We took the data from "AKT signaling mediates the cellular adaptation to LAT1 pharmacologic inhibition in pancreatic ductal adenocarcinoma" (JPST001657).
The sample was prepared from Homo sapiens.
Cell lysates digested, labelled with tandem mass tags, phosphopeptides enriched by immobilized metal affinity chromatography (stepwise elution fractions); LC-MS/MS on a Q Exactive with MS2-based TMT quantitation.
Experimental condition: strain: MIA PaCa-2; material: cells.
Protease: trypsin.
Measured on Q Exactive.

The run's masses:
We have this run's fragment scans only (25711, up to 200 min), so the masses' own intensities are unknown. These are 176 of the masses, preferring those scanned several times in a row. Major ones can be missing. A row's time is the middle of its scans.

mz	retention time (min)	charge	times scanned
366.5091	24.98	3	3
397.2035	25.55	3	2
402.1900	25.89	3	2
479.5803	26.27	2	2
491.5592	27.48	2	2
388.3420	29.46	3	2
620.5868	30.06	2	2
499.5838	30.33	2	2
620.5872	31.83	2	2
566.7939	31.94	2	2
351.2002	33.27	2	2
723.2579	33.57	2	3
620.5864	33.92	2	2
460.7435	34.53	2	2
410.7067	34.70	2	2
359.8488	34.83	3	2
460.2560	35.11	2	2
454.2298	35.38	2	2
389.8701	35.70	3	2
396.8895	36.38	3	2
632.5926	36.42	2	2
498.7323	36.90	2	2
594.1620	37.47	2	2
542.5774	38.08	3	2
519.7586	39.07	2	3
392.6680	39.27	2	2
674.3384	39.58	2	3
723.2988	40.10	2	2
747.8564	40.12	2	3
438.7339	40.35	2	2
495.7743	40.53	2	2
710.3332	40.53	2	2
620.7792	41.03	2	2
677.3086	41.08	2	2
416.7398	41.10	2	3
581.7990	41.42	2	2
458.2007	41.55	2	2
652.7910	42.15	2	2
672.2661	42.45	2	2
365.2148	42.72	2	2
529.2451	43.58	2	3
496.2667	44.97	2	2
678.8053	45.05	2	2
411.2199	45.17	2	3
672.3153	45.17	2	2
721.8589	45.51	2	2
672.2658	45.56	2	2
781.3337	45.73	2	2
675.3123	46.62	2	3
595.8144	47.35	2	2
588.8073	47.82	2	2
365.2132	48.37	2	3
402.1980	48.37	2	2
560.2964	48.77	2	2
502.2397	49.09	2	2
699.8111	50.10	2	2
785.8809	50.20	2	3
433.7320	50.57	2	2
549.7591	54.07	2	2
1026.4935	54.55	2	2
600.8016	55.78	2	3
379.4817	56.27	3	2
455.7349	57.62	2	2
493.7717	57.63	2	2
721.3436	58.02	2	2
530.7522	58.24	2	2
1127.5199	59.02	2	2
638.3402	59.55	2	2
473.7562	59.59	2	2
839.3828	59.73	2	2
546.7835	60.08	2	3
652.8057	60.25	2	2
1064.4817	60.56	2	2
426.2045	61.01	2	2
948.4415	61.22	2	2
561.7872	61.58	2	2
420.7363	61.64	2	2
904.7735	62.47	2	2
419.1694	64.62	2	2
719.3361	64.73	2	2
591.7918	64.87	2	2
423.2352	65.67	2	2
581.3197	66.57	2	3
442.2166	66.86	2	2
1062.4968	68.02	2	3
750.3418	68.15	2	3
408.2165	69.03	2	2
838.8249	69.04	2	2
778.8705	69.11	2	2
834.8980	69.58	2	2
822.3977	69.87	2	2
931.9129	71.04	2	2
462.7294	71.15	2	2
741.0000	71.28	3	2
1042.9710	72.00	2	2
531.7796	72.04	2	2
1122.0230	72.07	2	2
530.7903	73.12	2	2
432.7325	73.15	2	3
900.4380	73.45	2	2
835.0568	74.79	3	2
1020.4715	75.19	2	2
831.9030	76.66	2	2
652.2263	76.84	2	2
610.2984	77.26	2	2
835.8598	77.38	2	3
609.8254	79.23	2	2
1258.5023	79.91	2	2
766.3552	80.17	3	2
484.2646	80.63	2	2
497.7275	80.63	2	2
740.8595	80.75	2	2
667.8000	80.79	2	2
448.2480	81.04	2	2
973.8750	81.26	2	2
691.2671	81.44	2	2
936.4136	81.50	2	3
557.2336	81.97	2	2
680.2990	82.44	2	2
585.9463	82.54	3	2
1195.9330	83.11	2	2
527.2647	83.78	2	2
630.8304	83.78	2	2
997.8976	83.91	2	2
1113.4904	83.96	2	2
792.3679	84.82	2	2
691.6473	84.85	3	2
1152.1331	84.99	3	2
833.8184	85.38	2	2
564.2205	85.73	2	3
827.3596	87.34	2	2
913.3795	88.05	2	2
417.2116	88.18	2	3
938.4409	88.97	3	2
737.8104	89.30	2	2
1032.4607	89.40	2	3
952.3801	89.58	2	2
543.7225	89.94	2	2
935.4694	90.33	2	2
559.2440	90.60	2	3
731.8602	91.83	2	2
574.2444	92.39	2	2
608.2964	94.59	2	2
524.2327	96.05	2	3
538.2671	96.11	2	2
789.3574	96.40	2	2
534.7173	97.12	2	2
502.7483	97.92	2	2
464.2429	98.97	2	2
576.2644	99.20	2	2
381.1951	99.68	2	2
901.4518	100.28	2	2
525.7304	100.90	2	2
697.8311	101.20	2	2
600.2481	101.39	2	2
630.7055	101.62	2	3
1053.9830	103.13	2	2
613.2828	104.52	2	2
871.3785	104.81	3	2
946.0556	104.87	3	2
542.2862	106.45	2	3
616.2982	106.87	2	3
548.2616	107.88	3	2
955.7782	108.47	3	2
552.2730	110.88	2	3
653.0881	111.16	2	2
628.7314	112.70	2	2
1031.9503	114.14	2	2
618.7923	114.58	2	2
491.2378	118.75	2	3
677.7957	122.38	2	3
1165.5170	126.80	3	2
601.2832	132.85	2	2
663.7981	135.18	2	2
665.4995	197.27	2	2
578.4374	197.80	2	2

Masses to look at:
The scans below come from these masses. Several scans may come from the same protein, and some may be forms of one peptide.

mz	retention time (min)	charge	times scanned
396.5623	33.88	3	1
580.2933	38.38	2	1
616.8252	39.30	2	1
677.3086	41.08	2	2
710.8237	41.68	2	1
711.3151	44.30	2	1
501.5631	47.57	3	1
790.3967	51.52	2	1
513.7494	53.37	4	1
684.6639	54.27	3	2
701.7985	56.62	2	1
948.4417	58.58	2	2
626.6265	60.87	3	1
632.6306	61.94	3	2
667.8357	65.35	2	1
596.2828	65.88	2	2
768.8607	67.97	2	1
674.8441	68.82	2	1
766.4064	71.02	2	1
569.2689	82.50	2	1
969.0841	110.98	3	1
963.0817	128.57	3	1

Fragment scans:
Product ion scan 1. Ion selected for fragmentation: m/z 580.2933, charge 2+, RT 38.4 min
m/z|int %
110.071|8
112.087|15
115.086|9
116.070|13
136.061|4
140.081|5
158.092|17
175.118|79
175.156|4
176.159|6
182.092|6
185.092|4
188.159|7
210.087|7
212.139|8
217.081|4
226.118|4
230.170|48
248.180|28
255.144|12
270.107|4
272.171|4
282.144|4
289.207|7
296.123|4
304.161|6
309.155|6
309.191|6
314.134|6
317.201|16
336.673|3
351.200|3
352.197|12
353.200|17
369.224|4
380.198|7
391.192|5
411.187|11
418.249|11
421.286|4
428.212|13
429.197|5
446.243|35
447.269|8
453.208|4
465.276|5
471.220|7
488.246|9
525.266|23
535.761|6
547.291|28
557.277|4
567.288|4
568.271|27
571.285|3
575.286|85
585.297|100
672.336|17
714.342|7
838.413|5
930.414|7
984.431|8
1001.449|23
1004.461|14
Candidate sequences:
  [TMT6plex]-SEEPPSER, high, 99%
From: HSPB1-associated protein 1 (HSPBAP1, Q96EW2)
Fragment annotation: 112.087 = Imm-R-NH3, 158.092 = y1-NH3, 175.118 = y1, 185.092 = internal PS, 217.081 = internal SE, 230.170 = cleaved tag, 282.144 = internal PPS, 289.207 = a1, 296.123 = internal PSE-H2O, 304.161 = y2, 314.134 = internal PSE, 317.201 = b1, 391.192 = y3, 411.187 = internal EPPS, 418.249 = a2, 446.243 = b2, 471.220 = y4-NH3, 488.246 = y4, 547.291 = a3, 557.277 = b3-H2O, 567.288 = y5-H2O, 568.271 = y5-NH3, 571.285 = prec-H2O^2+, 575.286 = b3, 585.297 = y5, 672.336 = b4, 714.342 = y6, 838.413 = b6-H2O

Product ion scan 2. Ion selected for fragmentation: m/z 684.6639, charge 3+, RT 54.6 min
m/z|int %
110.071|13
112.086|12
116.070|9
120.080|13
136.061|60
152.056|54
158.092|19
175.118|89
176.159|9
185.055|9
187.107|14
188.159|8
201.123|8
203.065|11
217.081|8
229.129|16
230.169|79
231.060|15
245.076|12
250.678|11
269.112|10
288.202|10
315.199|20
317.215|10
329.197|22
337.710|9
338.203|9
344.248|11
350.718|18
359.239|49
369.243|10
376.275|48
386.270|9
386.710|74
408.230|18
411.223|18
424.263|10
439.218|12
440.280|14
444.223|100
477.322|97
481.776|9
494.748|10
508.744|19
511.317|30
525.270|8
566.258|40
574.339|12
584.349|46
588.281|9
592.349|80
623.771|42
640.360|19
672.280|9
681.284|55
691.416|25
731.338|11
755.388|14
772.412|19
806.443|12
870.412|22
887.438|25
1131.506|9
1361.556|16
Candidate sequences:
  [TMT6plex]-RAAEDDEDDDVDTK[TMT6plex], high, 99%
From: Prothymosin alpha (PTMA, P06454)
Fragment annotation: 112.086 = Imm-R-NH3, 203.065 = internal DD-CO, 217.081 = internal DT, 230.169 = cleaved tag, 231.060 = internal DD, 245.076 = internal ED, 329.197 = b4^2+, 376.275 = y1, 386.270 = b1, 386.710 = b5^2+, 440.280 = b2-NH3, 444.223 = b6^2+, 477.322 = y2, 508.744 = b7^2+, 511.317 = b3-NH3, 566.258 = b8^2+, 574.339 = y3-H2O, 592.349 = y3, 623.771 = b9^2+, 640.360 = b4-NH3, 672.280 = b10-H2O^2+, 681.284 = b10^2+, 691.416 = y4, 755.388 = b5-NH3, 772.412 = b5, 806.443 = y5, 870.412 = b6-NH3, 887.438 = b6, 1131.506 = b8, 1361.556 = b10

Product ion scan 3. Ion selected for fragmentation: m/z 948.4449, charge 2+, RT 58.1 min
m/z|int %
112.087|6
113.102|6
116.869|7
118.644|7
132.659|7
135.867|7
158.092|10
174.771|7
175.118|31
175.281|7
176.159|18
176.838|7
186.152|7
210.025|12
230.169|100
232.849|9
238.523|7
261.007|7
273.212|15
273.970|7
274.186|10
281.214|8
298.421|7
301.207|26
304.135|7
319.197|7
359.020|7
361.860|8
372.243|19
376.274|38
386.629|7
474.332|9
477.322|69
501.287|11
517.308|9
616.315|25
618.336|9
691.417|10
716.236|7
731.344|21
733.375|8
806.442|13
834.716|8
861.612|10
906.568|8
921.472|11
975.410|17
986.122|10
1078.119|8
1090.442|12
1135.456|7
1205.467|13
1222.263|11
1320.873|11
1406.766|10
Compared with scan 2, this peptide measures about 156.09 Da lighter. Recurring here: that scan's y1, y2, y4 and y5. Shifted by that mass: that scan's b5 to 616.315 (b4 here), b6 to 731.344 (b5 here), b8 to 975.410 (b7 here), b10 to 1205.467 (b9 here).
Candidate sequences:
  [TMT6plex]-AAEDDEDDDVDTK[TMT6plex], high, 99%
From: Prothymosin alpha (PTMA, P06454)
Fragment annotation: 230.169 = cleaved tag, 273.212 = a1, 301.207 = b1, 372.243 = b2, 376.274 = y1, 477.322 = y2, 501.287 = b3, 616.315 = b4, 691.417 = y4, 731.344 = b5, 806.442 = y5, 921.472 = y6, 975.410 = b7, 1090.442 = b8, 1205.467 = b9

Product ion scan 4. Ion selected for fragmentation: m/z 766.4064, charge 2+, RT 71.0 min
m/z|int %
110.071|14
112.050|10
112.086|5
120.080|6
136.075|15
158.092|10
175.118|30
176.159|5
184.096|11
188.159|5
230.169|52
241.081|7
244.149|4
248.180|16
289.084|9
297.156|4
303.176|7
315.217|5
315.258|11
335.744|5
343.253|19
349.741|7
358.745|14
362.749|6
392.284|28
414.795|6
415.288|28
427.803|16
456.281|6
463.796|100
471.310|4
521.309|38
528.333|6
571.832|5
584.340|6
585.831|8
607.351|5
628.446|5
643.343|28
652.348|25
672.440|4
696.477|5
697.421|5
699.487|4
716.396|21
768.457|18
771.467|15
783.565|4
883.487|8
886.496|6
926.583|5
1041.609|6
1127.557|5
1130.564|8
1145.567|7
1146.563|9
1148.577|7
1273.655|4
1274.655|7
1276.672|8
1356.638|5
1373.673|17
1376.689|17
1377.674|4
Candidate sequences: unassigned

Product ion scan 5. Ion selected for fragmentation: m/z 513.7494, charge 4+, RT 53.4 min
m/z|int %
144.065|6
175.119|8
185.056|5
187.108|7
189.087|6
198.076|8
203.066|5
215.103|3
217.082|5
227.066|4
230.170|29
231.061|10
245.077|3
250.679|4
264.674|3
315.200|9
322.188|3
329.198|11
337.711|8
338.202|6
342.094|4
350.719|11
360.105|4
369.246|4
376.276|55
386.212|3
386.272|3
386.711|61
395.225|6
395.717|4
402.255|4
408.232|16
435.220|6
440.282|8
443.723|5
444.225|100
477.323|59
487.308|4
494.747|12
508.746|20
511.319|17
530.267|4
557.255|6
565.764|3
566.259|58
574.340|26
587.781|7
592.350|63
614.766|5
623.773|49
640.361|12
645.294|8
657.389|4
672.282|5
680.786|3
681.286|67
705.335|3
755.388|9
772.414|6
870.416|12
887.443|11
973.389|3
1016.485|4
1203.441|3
The same neutral mass as scan 2, in a different charge state. Shared peaks include that scan's b6^2+, b7^2+, b8^2+, b9^2+, b10^2+, y1, y2 and y3.
Candidate sequences:
  [TMT6plex]-RAAEDDEDDDVDTK[TMT6plex], high, 99%
From: Prothymosin alpha (PTMA, P06454)
Fragment annotation: 187.108 = internal DV-CO, 189.087 = internal DT-CO, 203.066 = internal DD-CO, 215.103 = internal DV, 217.082 = internal DT, 227.066 = internal ED-H2O, 230.170 = cleaved tag, 231.061 = internal DD, 245.077 = internal ED, 264.674 = b3^2+, 329.198 = b4^2+, 342.094 = internal EDD-H2O, 360.105 = internal EDD, 376.276 = y1, 386.272 = b1, 386.711 = b5^2+, 435.220 = b6-H2O^2+, 440.282 = b2-NH3, 444.225 = b6^2+, 477.323 = y2, 508.746 = b7^2+, 511.319 = b3-NH3, 557.255 = b8-H2O^2+, 566.259 = b8^2+, 574.340 = y3-H2O, 592.350 = y3, 614.766 = b9-H2O^2+, 623.773 = b9^2+, 640.361 = b4-NH3, 657.389 = b4, 672.282 = b10-H2O^2+, 681.286 = b10^2+, 755.388 = b5-NH3, 772.414 = b5, 870.416 = b6-NH3, 887.443 = b6, 1016.485 = b7

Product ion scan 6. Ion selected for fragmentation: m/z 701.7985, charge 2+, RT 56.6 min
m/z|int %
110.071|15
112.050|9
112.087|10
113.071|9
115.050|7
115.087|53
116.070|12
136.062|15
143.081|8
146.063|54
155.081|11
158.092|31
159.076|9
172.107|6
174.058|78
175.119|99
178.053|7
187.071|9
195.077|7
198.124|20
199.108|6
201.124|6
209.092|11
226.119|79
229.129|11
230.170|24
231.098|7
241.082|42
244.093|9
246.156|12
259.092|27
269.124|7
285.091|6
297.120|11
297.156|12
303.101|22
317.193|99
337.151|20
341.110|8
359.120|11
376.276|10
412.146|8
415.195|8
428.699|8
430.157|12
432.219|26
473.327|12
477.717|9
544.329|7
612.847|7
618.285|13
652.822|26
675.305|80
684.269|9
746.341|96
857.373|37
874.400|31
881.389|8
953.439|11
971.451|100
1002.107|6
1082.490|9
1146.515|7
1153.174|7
Candidate sequences:
  [Acetyl]-MEEPQAGGEDAAR, high, 99%
From: Isoform 2 of DNA-directed RNA polymerase I subunit RPA34 (POLR1G, O15446-2)
Fragment annotation: 112.087 = Imm-R-NH3, 115.050 = internal GG, 115.087 = internal AA-CO, 143.081 = internal AA, 146.063 = a1, 158.092 = y1-NH3, 159.076 = internal GE-CO, 174.058 = b1, 175.119 = y1, 187.071 = internal GE, 198.124 = internal PQ-CO, 226.119 = internal PQ, 229.129 = y2-NH3, 231.098 = internal EE-CO, 241.082 = internal EE-H2O, 244.093 = internal GGE, 246.156 = y2, 259.092 = internal EE, 285.091 = b2-H2O, 297.156 = internal PQA, 303.101 = b2, 317.193 = y3, 359.120 = internal GGED, 415.195 = y4-NH3, 428.699 = y9-H2O^2+, 432.219 = y4, 477.717 = y10-NH3^2+, 618.285 = y6, 675.305 = y7, 746.341 = y8, 857.373 = y9-NH3, 874.400 = y9, 953.439 = y10-H2O, 971.451 = y10, 1082.490 = y11-H2O

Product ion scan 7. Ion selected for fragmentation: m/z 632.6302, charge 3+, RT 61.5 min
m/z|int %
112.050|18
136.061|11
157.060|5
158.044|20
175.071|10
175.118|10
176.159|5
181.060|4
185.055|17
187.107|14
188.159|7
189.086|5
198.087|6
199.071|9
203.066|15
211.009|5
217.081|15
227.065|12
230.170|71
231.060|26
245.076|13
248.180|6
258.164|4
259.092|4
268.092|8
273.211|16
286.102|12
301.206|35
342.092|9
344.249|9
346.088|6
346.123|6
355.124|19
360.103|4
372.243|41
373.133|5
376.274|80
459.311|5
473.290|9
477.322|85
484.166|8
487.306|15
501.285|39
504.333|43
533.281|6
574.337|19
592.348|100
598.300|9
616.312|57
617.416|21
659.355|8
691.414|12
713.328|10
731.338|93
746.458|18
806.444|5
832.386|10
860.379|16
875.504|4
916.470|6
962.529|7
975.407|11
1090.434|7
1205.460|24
The same neutral mass as scan 3, in a different charge state, but 3 min later. Recurring here: scan 3's b5, b7, b8, b9, y1, y2, y4 and y5.
Candidate sequences:
  [TMT6plex]-AAEDDEDDDVDTK[TMT6plex], high, 99%
From: Prothymosin alpha (PTMA, P06454)
Fragment annotation: 189.086 = internal DT-CO, 199.071 = internal DT-H2O, 203.066 = internal DD-CO, 217.081 = internal DT, 227.065 = internal ED-H2O, 230.170 = cleaved tag, 231.060 = internal DD, 245.076 = internal ED, 273.211 = a1, 301.206 = b1, 342.092 = internal EDD-H2O, 344.249 = a2, 346.088 = internal DDD, 360.103 = internal EDD, 372.243 = b2, 376.274 = y1, 459.311 = y2-H2O, 473.290 = a3, 477.322 = y2, 501.285 = b3, 574.337 = y3-H2O, 592.348 = y3, 598.300 = b4-H2O, 616.312 = b4, 691.414 = y4, 713.328 = b5-H2O, 731.338 = b5, 806.444 = y5, 832.386 = a6, 860.379 = b6, 975.407 = b7, 1090.434 = b8, 1205.460 = b9

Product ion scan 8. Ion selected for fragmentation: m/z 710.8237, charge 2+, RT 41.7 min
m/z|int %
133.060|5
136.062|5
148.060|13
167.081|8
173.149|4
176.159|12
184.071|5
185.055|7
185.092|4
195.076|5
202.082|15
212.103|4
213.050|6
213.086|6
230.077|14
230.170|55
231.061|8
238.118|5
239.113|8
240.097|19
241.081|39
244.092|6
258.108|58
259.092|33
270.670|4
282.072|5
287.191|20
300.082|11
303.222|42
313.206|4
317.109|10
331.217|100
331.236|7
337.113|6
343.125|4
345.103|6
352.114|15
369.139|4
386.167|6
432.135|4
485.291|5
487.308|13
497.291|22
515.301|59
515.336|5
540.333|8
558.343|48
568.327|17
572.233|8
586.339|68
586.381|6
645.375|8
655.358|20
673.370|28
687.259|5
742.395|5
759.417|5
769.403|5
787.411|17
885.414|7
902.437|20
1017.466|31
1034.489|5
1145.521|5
Candidate sequences:
  [TMT6plex]-TPSASNDDQQE, high, 99%
From: Small glutamine-rich tetratricopeptide repeat-containing protein alpha (SGTA, O43765)
Fragment annotation: 148.060 = y1, 167.081 = internal PS-H2O, 184.071 = internal SN-H2O, 185.092 = internal PS, 202.082 = internal SN, 230.077 = internal ND, 230.170 = cleaved tag, 231.061 = internal DD, 244.092 = internal DQ, 258.108 = y2-H2O, 259.092 = y2-NH3, 303.222 = a1, 317.109 = internal SND, 331.217 = b1, 345.103 = internal NDD, 386.167 = y3-H2O, 432.135 = internal SNDD, 487.308 = a3, 497.291 = b3-H2O, 515.301 = b3, 558.343 = a4, 568.327 = b4-H2O, 572.233 = internal PSASND, 586.339 = b4, 645.375 = a5, 655.358 = b5-H2O, 673.370 = b5, 759.417 = a6, 769.403 = b6-H2O, 787.411 = b6, 885.414 = b7-NH3, 902.437 = b7, 1017.466 = b8, 1145.521 = b9

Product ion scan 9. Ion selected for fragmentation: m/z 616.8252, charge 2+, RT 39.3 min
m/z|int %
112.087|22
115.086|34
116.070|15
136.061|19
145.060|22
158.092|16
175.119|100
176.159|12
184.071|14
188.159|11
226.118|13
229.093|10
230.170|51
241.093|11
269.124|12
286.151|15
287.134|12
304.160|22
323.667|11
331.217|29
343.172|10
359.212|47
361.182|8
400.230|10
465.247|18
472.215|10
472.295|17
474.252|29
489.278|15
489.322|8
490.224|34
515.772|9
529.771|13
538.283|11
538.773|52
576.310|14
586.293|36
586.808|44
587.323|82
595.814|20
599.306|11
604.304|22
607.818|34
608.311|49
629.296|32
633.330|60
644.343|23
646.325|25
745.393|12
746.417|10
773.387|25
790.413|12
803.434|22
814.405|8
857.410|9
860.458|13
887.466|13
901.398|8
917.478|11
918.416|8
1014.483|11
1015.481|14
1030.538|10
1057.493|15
Candidate sequences:
  [TMT6plex]-ELDGERER, high, 99%
From: Tropomyosin alpha-4 chain (TPM4, P67936)
Fragment annotation: 112.087 = Imm-R-NH3, 158.092 = y1-NH3, 175.119 = y1, 230.170 = cleaved tag, 286.151 = y2-H2O, 287.134 = y2-NH3, 304.160 = y2, 323.667 = y5^2+, 331.217 = a1, 343.172 = internal GER, 359.212 = b1, 465.247 = b6^2+, 472.215 = internal GERE, 472.295 = b2, 529.771 = b7^2+, 587.323 = b3, 607.818 = prec-H2O^2+, 608.311 = prec-NH3^2+, 629.296 = y5-NH3, 644.343 = b4, 646.325 = y5, 745.393 = a5, 773.387 = b5, 857.410 = y7-NH3

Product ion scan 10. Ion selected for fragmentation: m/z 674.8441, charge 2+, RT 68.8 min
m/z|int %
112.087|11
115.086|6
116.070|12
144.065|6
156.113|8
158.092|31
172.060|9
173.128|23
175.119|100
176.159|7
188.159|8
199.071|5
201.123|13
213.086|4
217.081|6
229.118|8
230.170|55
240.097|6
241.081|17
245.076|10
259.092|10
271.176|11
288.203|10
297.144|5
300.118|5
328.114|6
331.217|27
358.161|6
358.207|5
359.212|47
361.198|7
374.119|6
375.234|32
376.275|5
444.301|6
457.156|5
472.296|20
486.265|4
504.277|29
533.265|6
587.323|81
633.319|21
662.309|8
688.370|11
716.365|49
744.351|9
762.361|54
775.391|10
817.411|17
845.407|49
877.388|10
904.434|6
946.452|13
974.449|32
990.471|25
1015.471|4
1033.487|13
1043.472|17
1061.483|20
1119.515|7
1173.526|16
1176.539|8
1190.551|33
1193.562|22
Candidate sequences:
  [TMT6plex]-ELDEEESIR, high, 99%
From: KIF-binding protein (KIFBP, Q96EK5)
Fragment annotation: 112.087 = Imm-R-NH3, 158.092 = y1-NH3, 173.128 = internal SI-CO, 175.119 = y1, 199.071 = internal ES-H2O, 201.123 = internal SI, 217.081 = internal ES, 229.118 = internal LD, 230.170 = cleaved tag, 241.081 = internal EE-H2O, 245.076 = internal DE, 259.092 = internal EE, 271.176 = y2-NH3, 288.203 = y2, 331.217 = a1, 358.161 = internal LDE, 358.207 = y3-NH3, 359.212 = b1, 374.119 = internal DEE, 375.234 = y3, 444.301 = a2, 472.296 = b2, 486.265 = y4-H2O, 504.277 = y4, 587.323 = b3, 633.319 = y5, 688.370 = a4, 716.365 = b4, 744.351 = y6-H2O, 762.361 = y6, 817.411 = a5, 845.407 = b5, 877.388 = y7, 946.452 = a6, 974.449 = b6, 990.471 = y8, 1033.487 = a7, 1043.472 = b7-H2O, 1061.483 = b7

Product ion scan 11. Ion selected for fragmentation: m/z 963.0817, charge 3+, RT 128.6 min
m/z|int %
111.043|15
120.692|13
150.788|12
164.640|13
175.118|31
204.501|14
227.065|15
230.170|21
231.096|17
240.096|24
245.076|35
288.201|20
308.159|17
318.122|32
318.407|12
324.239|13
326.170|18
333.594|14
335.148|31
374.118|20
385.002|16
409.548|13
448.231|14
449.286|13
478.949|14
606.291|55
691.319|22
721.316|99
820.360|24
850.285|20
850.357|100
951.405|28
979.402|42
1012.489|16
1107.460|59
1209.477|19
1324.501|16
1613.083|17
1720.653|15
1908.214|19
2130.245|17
Candidate sequences:
  [TMT6plex]-SSSDDEEQLTELDEEMENEIC[Carbamidomethyl]R, high, 99%
From: Protein SAAL1 (SAAL1, Q96ER3)
Fragment annotation: 175.118 = y1, 227.065 = internal DE-H2O, 230.170 = cleaved tag, 231.096 = internal TE, 245.076 = internal DE, 318.122 = y2-NH3, 335.148 = y2, 374.118 = internal DEE, 448.231 = y3, 606.291 = b4, 691.319 = y5, 721.316 = b5, 820.360 = y6, 850.357 = b6, 951.405 = y7, 979.402 = b7, 1107.460 = b8, 1209.477 = y9, 1324.501 = y10

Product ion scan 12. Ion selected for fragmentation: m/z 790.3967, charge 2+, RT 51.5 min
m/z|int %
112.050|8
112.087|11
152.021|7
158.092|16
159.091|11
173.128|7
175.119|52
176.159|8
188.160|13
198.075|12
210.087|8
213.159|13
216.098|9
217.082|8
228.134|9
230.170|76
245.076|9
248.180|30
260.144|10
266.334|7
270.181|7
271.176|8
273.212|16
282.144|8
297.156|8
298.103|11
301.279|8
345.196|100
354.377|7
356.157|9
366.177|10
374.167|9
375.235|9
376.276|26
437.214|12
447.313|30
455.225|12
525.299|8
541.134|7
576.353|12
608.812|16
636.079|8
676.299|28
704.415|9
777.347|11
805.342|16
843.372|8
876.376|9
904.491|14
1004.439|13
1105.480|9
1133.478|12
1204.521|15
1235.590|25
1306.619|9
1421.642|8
Candidate sequences:
  [TMT6plex]-N[Deamidated]SEDEAQEAK[TMT6plex], high, 99%
From: NBAS subunit of NRZ tethering complex (NBAS, A2RRP1)
Fragment annotation: 230.170 = cleaved tag, 345.196 = b1, 376.276 = y1, 447.313 = y2, 576.353 = y3, 676.299 = b4, 704.415 = y4, 777.347 = a5, 805.342 = b5, 876.376 = b6, 904.491 = y6, 1004.439 = b7, 1105.480 = a8, 1133.478 = b8, 1204.521 = b9, 1235.590 = y9

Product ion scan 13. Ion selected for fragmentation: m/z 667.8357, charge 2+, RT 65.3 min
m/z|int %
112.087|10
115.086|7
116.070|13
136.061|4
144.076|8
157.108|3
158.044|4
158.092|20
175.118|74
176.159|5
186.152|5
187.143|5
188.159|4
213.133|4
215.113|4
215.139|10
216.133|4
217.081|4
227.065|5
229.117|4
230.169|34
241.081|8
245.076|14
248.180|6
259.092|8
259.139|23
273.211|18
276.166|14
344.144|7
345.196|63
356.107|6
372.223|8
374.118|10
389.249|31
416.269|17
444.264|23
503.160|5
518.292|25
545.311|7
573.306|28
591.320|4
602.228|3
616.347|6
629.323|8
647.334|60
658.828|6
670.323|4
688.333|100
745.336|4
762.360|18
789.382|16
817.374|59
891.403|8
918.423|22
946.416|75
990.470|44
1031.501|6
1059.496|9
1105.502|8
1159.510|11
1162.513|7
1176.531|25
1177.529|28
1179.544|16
Candidate sequences:
  [TMT6plex]-DVEDEELTR, high, 99%
From: RNA-binding protein 45 (RBM45, Q8IUH3)
Fragment annotation: 112.087 = Imm-R-NH3, 157.108 = y1-H2O, 158.092 = y1-NH3, 175.118 = y1, 187.143 = internal LT-CO, 215.139 = internal LT, 217.081 = internal ED-CO, 227.065 = internal ED-H2O, 229.117 = internal VE, 230.169 = cleaved tag, 241.081 = internal EE-H2O, 245.076 = internal ED, 259.092 = internal EE, 259.139 = y2-NH3, 276.166 = y2, 344.144 = internal VED, 345.196 = b1, 356.107 = internal EDE-H2O, 372.223 = y3-NH3, 374.118 = internal EDE, 389.249 = y3, 416.269 = a2, 444.264 = b2, 503.160 = internal EDEE, 518.292 = y4, 545.311 = a3, 573.306 = b3, 629.323 = y5-H2O, 647.334 = y5, 658.828 = prec-H2O^2+, 670.323 = b4-H2O, 688.333 = b4, 745.336 = y6-NH3, 762.360 = y6, 789.382 = a5, 817.374 = b5, 891.403 = y7, 918.423 = a6, 946.416 = b6, 990.470 = y8, 1031.501 = a7, 1059.496 = b7

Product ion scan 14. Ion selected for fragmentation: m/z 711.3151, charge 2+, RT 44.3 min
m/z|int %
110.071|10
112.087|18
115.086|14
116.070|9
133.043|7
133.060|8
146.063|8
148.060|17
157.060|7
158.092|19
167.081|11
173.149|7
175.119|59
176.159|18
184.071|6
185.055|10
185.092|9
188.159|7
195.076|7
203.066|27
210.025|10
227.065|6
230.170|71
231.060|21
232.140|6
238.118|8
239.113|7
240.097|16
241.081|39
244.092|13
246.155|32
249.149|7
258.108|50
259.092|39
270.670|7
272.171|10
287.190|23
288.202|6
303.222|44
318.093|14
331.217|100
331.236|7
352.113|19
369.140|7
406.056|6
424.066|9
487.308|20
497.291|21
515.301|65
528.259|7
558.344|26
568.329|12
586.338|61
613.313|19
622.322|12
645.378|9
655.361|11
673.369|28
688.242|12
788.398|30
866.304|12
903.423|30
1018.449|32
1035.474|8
Relative to scan 8, this peptide measures about 0.98 Da heavier. The peaks in common include that scan's b1, b3, b4, b5 and y1. Moved by the same mass: scan 8's b6 to 788.398, b7 to 903.423, b8 to 1018.449.
Candidate sequences:
  [TMT6plex]-TPSASN[Deamidated]DDQQE, high, 99%
From: Small glutamine-rich tetratricopeptide repeat-containing protein alpha (SGTA, O43765)
Fragment annotation: 148.060 = y1, 167.081 = internal PS-H2O, 185.055 = internal SN[Deamidated]-H2O, 185.092 = internal PS, 203.066 = internal SN[Deamidated], 230.170 = cleaved tag, 231.060 = internal N[Deamidated]D, 244.092 = internal DQ, 258.108 = y2-H2O, 259.092 = y2-NH3, 303.222 = a1, 318.093 = internal SN[Deamidated]D, 331.217 = b1, 487.308 = a3, 497.291 = b3-H2O, 515.301 = b3, 558.344 = a4, 568.329 = b4-H2O, 586.338 = b4, 645.378 = a5, 655.361 = b5-H2O, 673.369 = b5, 788.398 = b6, 903.423 = b7, 1018.449 = b8

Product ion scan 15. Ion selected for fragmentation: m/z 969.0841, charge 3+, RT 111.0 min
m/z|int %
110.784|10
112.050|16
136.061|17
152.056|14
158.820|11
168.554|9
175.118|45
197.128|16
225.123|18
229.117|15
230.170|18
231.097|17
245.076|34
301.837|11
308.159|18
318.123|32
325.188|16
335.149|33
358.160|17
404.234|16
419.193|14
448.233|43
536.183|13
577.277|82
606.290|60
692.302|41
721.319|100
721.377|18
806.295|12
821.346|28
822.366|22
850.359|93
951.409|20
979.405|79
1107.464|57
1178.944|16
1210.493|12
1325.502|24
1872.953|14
Candidate sequences:
  [TMT6plex]-SSSDDEEQLTELDEEM[Oxidation]EN[Deamidated]EIC[Carbamidomethyl]R selected as M+1, medium, 80%
  [TMT6plex]-SSSDDEEQLTELDEEM[Oxidation]ENEIC[Carbamidomethyl]R selected as M+2, very low, 5%
Deamidation and a 13C precursor both add about 1 Da.
From: Protein SAAL1 (SAAL1, Q96ER3)
Fragment annotation, assuming the first: 175.118 = y1, 229.117 = internal LD, 230.170 = cleaved tag, 231.097 = internal TE, 245.076 = internal DE, 318.123 = y2-NH3, 335.149 = y2, 358.160 = internal ELD, 404.234 = b2, 448.233 = y3, 577.277 = y4, 606.290 = b4, 692.302 = y5, 721.319 = b5, 821.346 = y6, 822.366 = a6, 850.359 = b6, 951.409 = a7, 979.405 = b7, 1107.464 = b8

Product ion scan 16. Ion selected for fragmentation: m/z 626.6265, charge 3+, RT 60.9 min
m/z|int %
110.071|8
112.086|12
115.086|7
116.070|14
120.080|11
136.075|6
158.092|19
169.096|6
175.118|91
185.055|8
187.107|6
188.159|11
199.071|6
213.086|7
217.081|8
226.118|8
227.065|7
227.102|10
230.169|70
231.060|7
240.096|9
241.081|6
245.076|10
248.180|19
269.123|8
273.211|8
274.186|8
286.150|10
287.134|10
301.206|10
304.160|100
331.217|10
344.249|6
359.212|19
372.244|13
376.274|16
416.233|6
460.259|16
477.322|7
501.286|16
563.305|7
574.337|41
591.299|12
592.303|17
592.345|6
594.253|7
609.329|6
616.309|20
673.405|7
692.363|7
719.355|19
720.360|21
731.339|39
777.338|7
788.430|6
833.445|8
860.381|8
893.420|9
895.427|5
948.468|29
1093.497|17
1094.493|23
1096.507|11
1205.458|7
Against scan 7, this peptide measures about 18.01 Da lighter. Shared peaks include scan 7's b2, b3, b4, b5, b6, b9, y1 and y2. Moved by the same mass: that scan's y3 to 574.337, y4 to 673.405, y5 to 788.430.
Candidate sequences:
  [TMT6plex]-AAEDDEDDDVD[Dehydrated]TK[TMT6plex], medium, 80%
  [TMT6plex]-AAEDDEDDDVDT[Dehydrated]K[TMT6plex], very low, 5%
Too few site-determining ions to place the modification firmly.
From: Prothymosin alpha (PTMA, P06454)
Fragment annotation, assuming the first: 230.169 = cleaved tag, 273.211 = a1, 301.206 = b1, 344.249 = a2, 372.244 = b2, 376.274 = y1, 477.322 = y2, 501.286 = b3, 574.337 = y3, 616.309 = b4, 673.405 = y4, 731.339 = b5, 788.430 = y5, 860.381 = b6, 1205.458 = b9

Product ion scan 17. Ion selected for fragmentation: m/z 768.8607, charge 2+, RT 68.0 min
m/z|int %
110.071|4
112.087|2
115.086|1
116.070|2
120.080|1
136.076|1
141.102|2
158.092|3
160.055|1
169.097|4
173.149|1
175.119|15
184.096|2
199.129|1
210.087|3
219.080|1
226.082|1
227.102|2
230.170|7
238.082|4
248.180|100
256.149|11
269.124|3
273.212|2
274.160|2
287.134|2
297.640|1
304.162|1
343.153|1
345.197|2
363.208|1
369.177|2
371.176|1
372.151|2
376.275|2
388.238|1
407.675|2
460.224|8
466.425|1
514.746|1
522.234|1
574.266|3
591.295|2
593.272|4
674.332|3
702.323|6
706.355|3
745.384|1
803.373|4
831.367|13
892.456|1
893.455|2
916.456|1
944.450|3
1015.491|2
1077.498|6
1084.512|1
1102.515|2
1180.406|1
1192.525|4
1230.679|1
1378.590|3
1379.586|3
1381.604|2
Candidate sequences:
  [TMT6plex]-DDNQEIASMER, high, 99%
From: Intraflagellar transport protein 74 homolog (IFT74, Q96LB3)
Fragment annotation: 112.087 = Imm-R-NH3, 158.092 = y1-NH3, 175.119 = y1, 230.170 = cleaved tag, 287.134 = y2-NH3, 304.162 = y2, 345.197 = b1, 372.151 = internal NQE, 460.224 = b2, 522.234 = y4, 574.266 = b3, 593.272 = y5, 674.332 = a4, 702.323 = b4, 706.355 = y6, 803.373 = a5, 831.367 = b5, 916.456 = a6, 944.450 = b6, 1015.491 = b7, 1077.498 = y9, 1084.512 = b8-H2O, 1102.515 = b8, 1192.525 = y10

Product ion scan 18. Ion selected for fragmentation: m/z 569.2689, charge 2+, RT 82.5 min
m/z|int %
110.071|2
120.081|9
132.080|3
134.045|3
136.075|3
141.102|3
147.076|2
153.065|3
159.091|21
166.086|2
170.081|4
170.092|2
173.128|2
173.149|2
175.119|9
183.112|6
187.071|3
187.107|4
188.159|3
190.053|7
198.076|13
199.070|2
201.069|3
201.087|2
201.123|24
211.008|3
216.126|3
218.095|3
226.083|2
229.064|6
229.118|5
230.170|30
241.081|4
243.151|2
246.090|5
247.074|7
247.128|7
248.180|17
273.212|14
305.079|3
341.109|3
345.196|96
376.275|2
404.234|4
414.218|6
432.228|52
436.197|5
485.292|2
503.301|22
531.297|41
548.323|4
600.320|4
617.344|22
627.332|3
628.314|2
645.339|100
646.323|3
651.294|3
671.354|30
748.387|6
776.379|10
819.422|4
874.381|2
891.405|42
Candidate sequences:
  [TMT6plex]-N[Deamidated]SVNMDLD, high, 99%
From: Heat shock protein 105 kDa (HSPH1, Q92598)
Fragment annotation: 134.045 = y1, 187.107 = internal SV, 218.095 = internal NM-CO, 229.118 = y2-H2O, 230.170 = cleaved tag, 246.090 = internal NM, 247.074 = internal MD, 247.128 = y2, 345.196 = b1, 404.234 = a2, 414.218 = b2-H2O, 432.228 = b2, 503.301 = a3, 531.297 = b3, 617.344 = a4, 627.332 = b4-H2O, 628.314 = b4-NH3, 645.339 = b4, 748.387 = a5, 776.379 = b5, 874.381 = b6-NH3, 891.405 = b6

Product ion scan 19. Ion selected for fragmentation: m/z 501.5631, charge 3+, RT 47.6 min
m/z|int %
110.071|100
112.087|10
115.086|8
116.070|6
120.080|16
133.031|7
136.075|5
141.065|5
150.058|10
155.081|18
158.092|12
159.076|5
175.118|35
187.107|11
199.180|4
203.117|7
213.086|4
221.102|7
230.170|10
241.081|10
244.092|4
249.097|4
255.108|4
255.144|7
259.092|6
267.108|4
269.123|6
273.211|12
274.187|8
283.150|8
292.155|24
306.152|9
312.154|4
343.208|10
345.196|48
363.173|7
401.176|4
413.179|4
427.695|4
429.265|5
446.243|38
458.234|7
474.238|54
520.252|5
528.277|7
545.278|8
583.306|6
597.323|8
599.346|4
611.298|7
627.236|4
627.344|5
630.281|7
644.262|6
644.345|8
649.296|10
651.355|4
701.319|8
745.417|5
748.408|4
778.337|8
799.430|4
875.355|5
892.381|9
Candidate sequences:
  [TMT6plex]-DEHNEERDVM, high, 99%
From: DNA replication licensing factor MCM5 (MCM5, P33992)
Fragment annotation: 110.071 = Imm-H, 112.087 = Imm-R-NH3, 150.058 = y1, 230.170 = cleaved tag, 241.081 = internal EE-H2O, 244.092 = internal NE, 249.097 = internal EH-H2O, 259.092 = internal EE, 267.108 = internal EH, 306.152 = b3^2+, 345.196 = b1, 363.173 = b4^2+, 401.176 = internal ERD, 427.695 = b5^2+, 446.243 = a2, 474.238 = b2, 520.252 = y4, 583.306 = a3, 611.298 = b3, 649.296 = y5, 778.337 = y6, 875.355 = y7-NH3, 892.381 = y7

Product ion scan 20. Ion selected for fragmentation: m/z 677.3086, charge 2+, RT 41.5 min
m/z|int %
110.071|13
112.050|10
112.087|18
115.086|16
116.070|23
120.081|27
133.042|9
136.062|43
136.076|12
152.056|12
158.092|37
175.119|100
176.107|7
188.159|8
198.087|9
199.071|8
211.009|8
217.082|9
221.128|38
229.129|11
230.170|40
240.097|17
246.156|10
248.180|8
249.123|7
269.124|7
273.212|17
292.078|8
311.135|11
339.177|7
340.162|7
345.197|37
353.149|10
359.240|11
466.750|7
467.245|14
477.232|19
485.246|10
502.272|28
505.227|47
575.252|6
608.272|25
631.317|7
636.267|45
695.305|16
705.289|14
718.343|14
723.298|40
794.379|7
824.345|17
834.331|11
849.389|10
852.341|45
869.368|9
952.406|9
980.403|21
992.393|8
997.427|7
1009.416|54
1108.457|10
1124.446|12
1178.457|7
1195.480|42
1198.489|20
Candidate sequences:
  [TMT6plex]-DC[Carbamidomethyl]MSEQQAR, high, 99%
From: Cytochrome c oxidase assembly factor 4 homolog, mitochondrial (COA4, Q9NYJ1)
Fragment annotation: 112.087 = Imm-R-NH3, 133.042 = Imm-C(cam), 158.092 = y1-NH3, 175.119 = y1, 199.071 = internal SE-H2O, 217.082 = internal SE, 229.129 = y2-NH3, 230.170 = cleaved tag, 246.156 = y2, 292.078 = internal C[Carbamidomethyl]M, 345.197 = b1, 477.232 = a2, 485.246 = y4-NH3, 502.272 = y4, 505.227 = b2, 608.272 = a3, 631.317 = y5, 636.267 = b3, 695.305 = a4, 705.289 = b4-H2O, 718.343 = y6, 723.298 = b4, 824.345 = a5, 834.331 = b5-H2O, 849.389 = y7, 852.341 = b5, 952.406 = a6, 980.403 = b6, 992.393 = y8-NH3, 1009.416 = y8, 1108.457 = b7

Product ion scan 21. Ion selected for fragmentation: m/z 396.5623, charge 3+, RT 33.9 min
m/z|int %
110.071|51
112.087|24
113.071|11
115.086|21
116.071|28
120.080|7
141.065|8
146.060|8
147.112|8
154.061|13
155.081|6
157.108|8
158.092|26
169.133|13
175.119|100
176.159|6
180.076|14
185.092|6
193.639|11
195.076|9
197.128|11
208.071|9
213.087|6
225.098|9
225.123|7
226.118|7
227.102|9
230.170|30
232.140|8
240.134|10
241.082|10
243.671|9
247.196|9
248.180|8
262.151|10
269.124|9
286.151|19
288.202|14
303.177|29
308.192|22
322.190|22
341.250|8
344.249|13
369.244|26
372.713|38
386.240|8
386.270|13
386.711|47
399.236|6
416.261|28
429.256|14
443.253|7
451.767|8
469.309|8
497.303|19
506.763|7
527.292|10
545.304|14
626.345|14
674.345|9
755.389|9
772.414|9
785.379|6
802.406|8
Candidate sequences:
  [TMT6plex]-RQEELQR, high, 99%
From: Cytochrome c oxidase assembly factor 4 homolog, mitochondrial (COA4, Q9NYJ1) (or a close relative)
Fragment annotation: 112.087 = Imm-R-NH3, 157.108 = y1-H2O, 158.092 = y1-NH3, 175.119 = y1, 193.639 = b1^2+, 230.170 = cleaved tag, 286.151 = y2-NH3, 303.177 = y2, 322.190 = b3^2+, 386.270 = b1, 386.711 = b4^2+, 399.236 = y3-NH3, 416.261 = y3, 443.253 = b5^2+, 497.303 = b2-NH3, 527.292 = y4-H2O, 545.304 = y4, 626.345 = b3-NH3, 674.345 = y5, 755.389 = b4-NH3, 772.414 = b4, 785.379 = y6-NH3, 802.406 = y6

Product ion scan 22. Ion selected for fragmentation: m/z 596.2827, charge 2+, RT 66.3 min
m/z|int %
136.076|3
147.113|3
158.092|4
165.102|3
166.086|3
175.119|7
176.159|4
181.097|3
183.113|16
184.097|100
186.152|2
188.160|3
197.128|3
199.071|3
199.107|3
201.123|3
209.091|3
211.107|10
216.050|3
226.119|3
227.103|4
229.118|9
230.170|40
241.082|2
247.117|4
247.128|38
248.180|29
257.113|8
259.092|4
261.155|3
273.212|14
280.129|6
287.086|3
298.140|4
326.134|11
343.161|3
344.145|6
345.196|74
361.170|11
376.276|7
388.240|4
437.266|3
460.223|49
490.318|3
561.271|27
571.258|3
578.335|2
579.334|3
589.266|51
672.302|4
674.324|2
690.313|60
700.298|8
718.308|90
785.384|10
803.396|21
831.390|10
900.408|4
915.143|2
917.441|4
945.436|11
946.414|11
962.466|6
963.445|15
Candidate sequences: unknown

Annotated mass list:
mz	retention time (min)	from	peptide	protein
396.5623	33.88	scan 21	[TMT6plex]-RQEELQR	COA4 (or a close relative)
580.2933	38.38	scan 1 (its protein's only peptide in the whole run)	[TMT6plex]-SEEPPSER	HSPBAP1 (rests on one peptide)
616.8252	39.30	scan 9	[TMT6plex]-ELDGERER	TPM4
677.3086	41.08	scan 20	[TMT6plex]-DC[Carbamidomethyl]MSEQQAR	COA4
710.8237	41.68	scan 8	[TMT6plex]-TPSASNDDQQE	SGTA
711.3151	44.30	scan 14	[TMT6plex]-TPSASN[Deamidated]DDQQE	SGTA
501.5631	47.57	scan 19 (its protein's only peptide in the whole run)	[TMT6plex]-DEHNEERDVM	MCM5 (rests on one peptide)
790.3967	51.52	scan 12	[TMT6plex]-N[Deamidated]SEDEAQEAK[TMT6plex]	NBAS
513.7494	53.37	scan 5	[TMT6plex]-RAAEDDEDDDVDTK[TMT6plex]	PTMA
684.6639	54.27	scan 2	[TMT6plex]-RAAEDDEDDDVDTK[TMT6plex]	PTMA
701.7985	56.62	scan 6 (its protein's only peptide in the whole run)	[Acetyl]-MEEPQAGGEDAAR	POLR1G (rests on one peptide)
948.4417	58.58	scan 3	[TMT6plex]-AAEDDEDDDVDTK[TMT6plex]	PTMA
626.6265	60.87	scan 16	[TMT6plex]-AAEDDEDDDVD[Dehydrated]TK[TMT6plex] (site uncertain)	PTMA
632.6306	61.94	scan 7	[TMT6plex]-AAEDDEDDDVDTK[TMT6plex]	PTMA
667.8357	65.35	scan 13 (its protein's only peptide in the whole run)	[TMT6plex]-DVEDEELTR	RBM45 (rests on one peptide)
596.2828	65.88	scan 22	unknown	-
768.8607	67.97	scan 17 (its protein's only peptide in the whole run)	[TMT6plex]-DDNQEIASMER	IFT74 (rests on one peptide)
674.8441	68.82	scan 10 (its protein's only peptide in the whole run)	[TMT6plex]-ELDEEESIR	KIFBP (rests on one peptide)
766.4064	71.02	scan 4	unknown	-
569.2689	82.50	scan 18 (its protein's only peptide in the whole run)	[TMT6plex]-N[Deamidated]SVNMDLD	HSPH1 (rests on one peptide)
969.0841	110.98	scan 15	[TMT6plex]-SSSDDEEQLTELDEEM[Oxidation]EN[Deamidated]EIC[Carbamidomethyl]R selected as M+1 (uncertain)	SAAL1
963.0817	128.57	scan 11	[TMT6plex]-SSSDDEEQLTELDEEMENEIC[Carbamidomethyl]R	SAAL1

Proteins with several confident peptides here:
- Scans 2, 3, 5, 7 and 16: 2 peptides of Prothymosin alpha (PTMA, P06454). These scans cover residues 90-103 of its 111 residues.
- Scans 20 and 21: 2 peptides of Cytochrome c oxidase assembly factor 4 homolog, mitochondrial (COA4, Q9NYJ1). These scans cover residues 63-78 of its 87 residues. 1 of the peptides could also come from a close relative.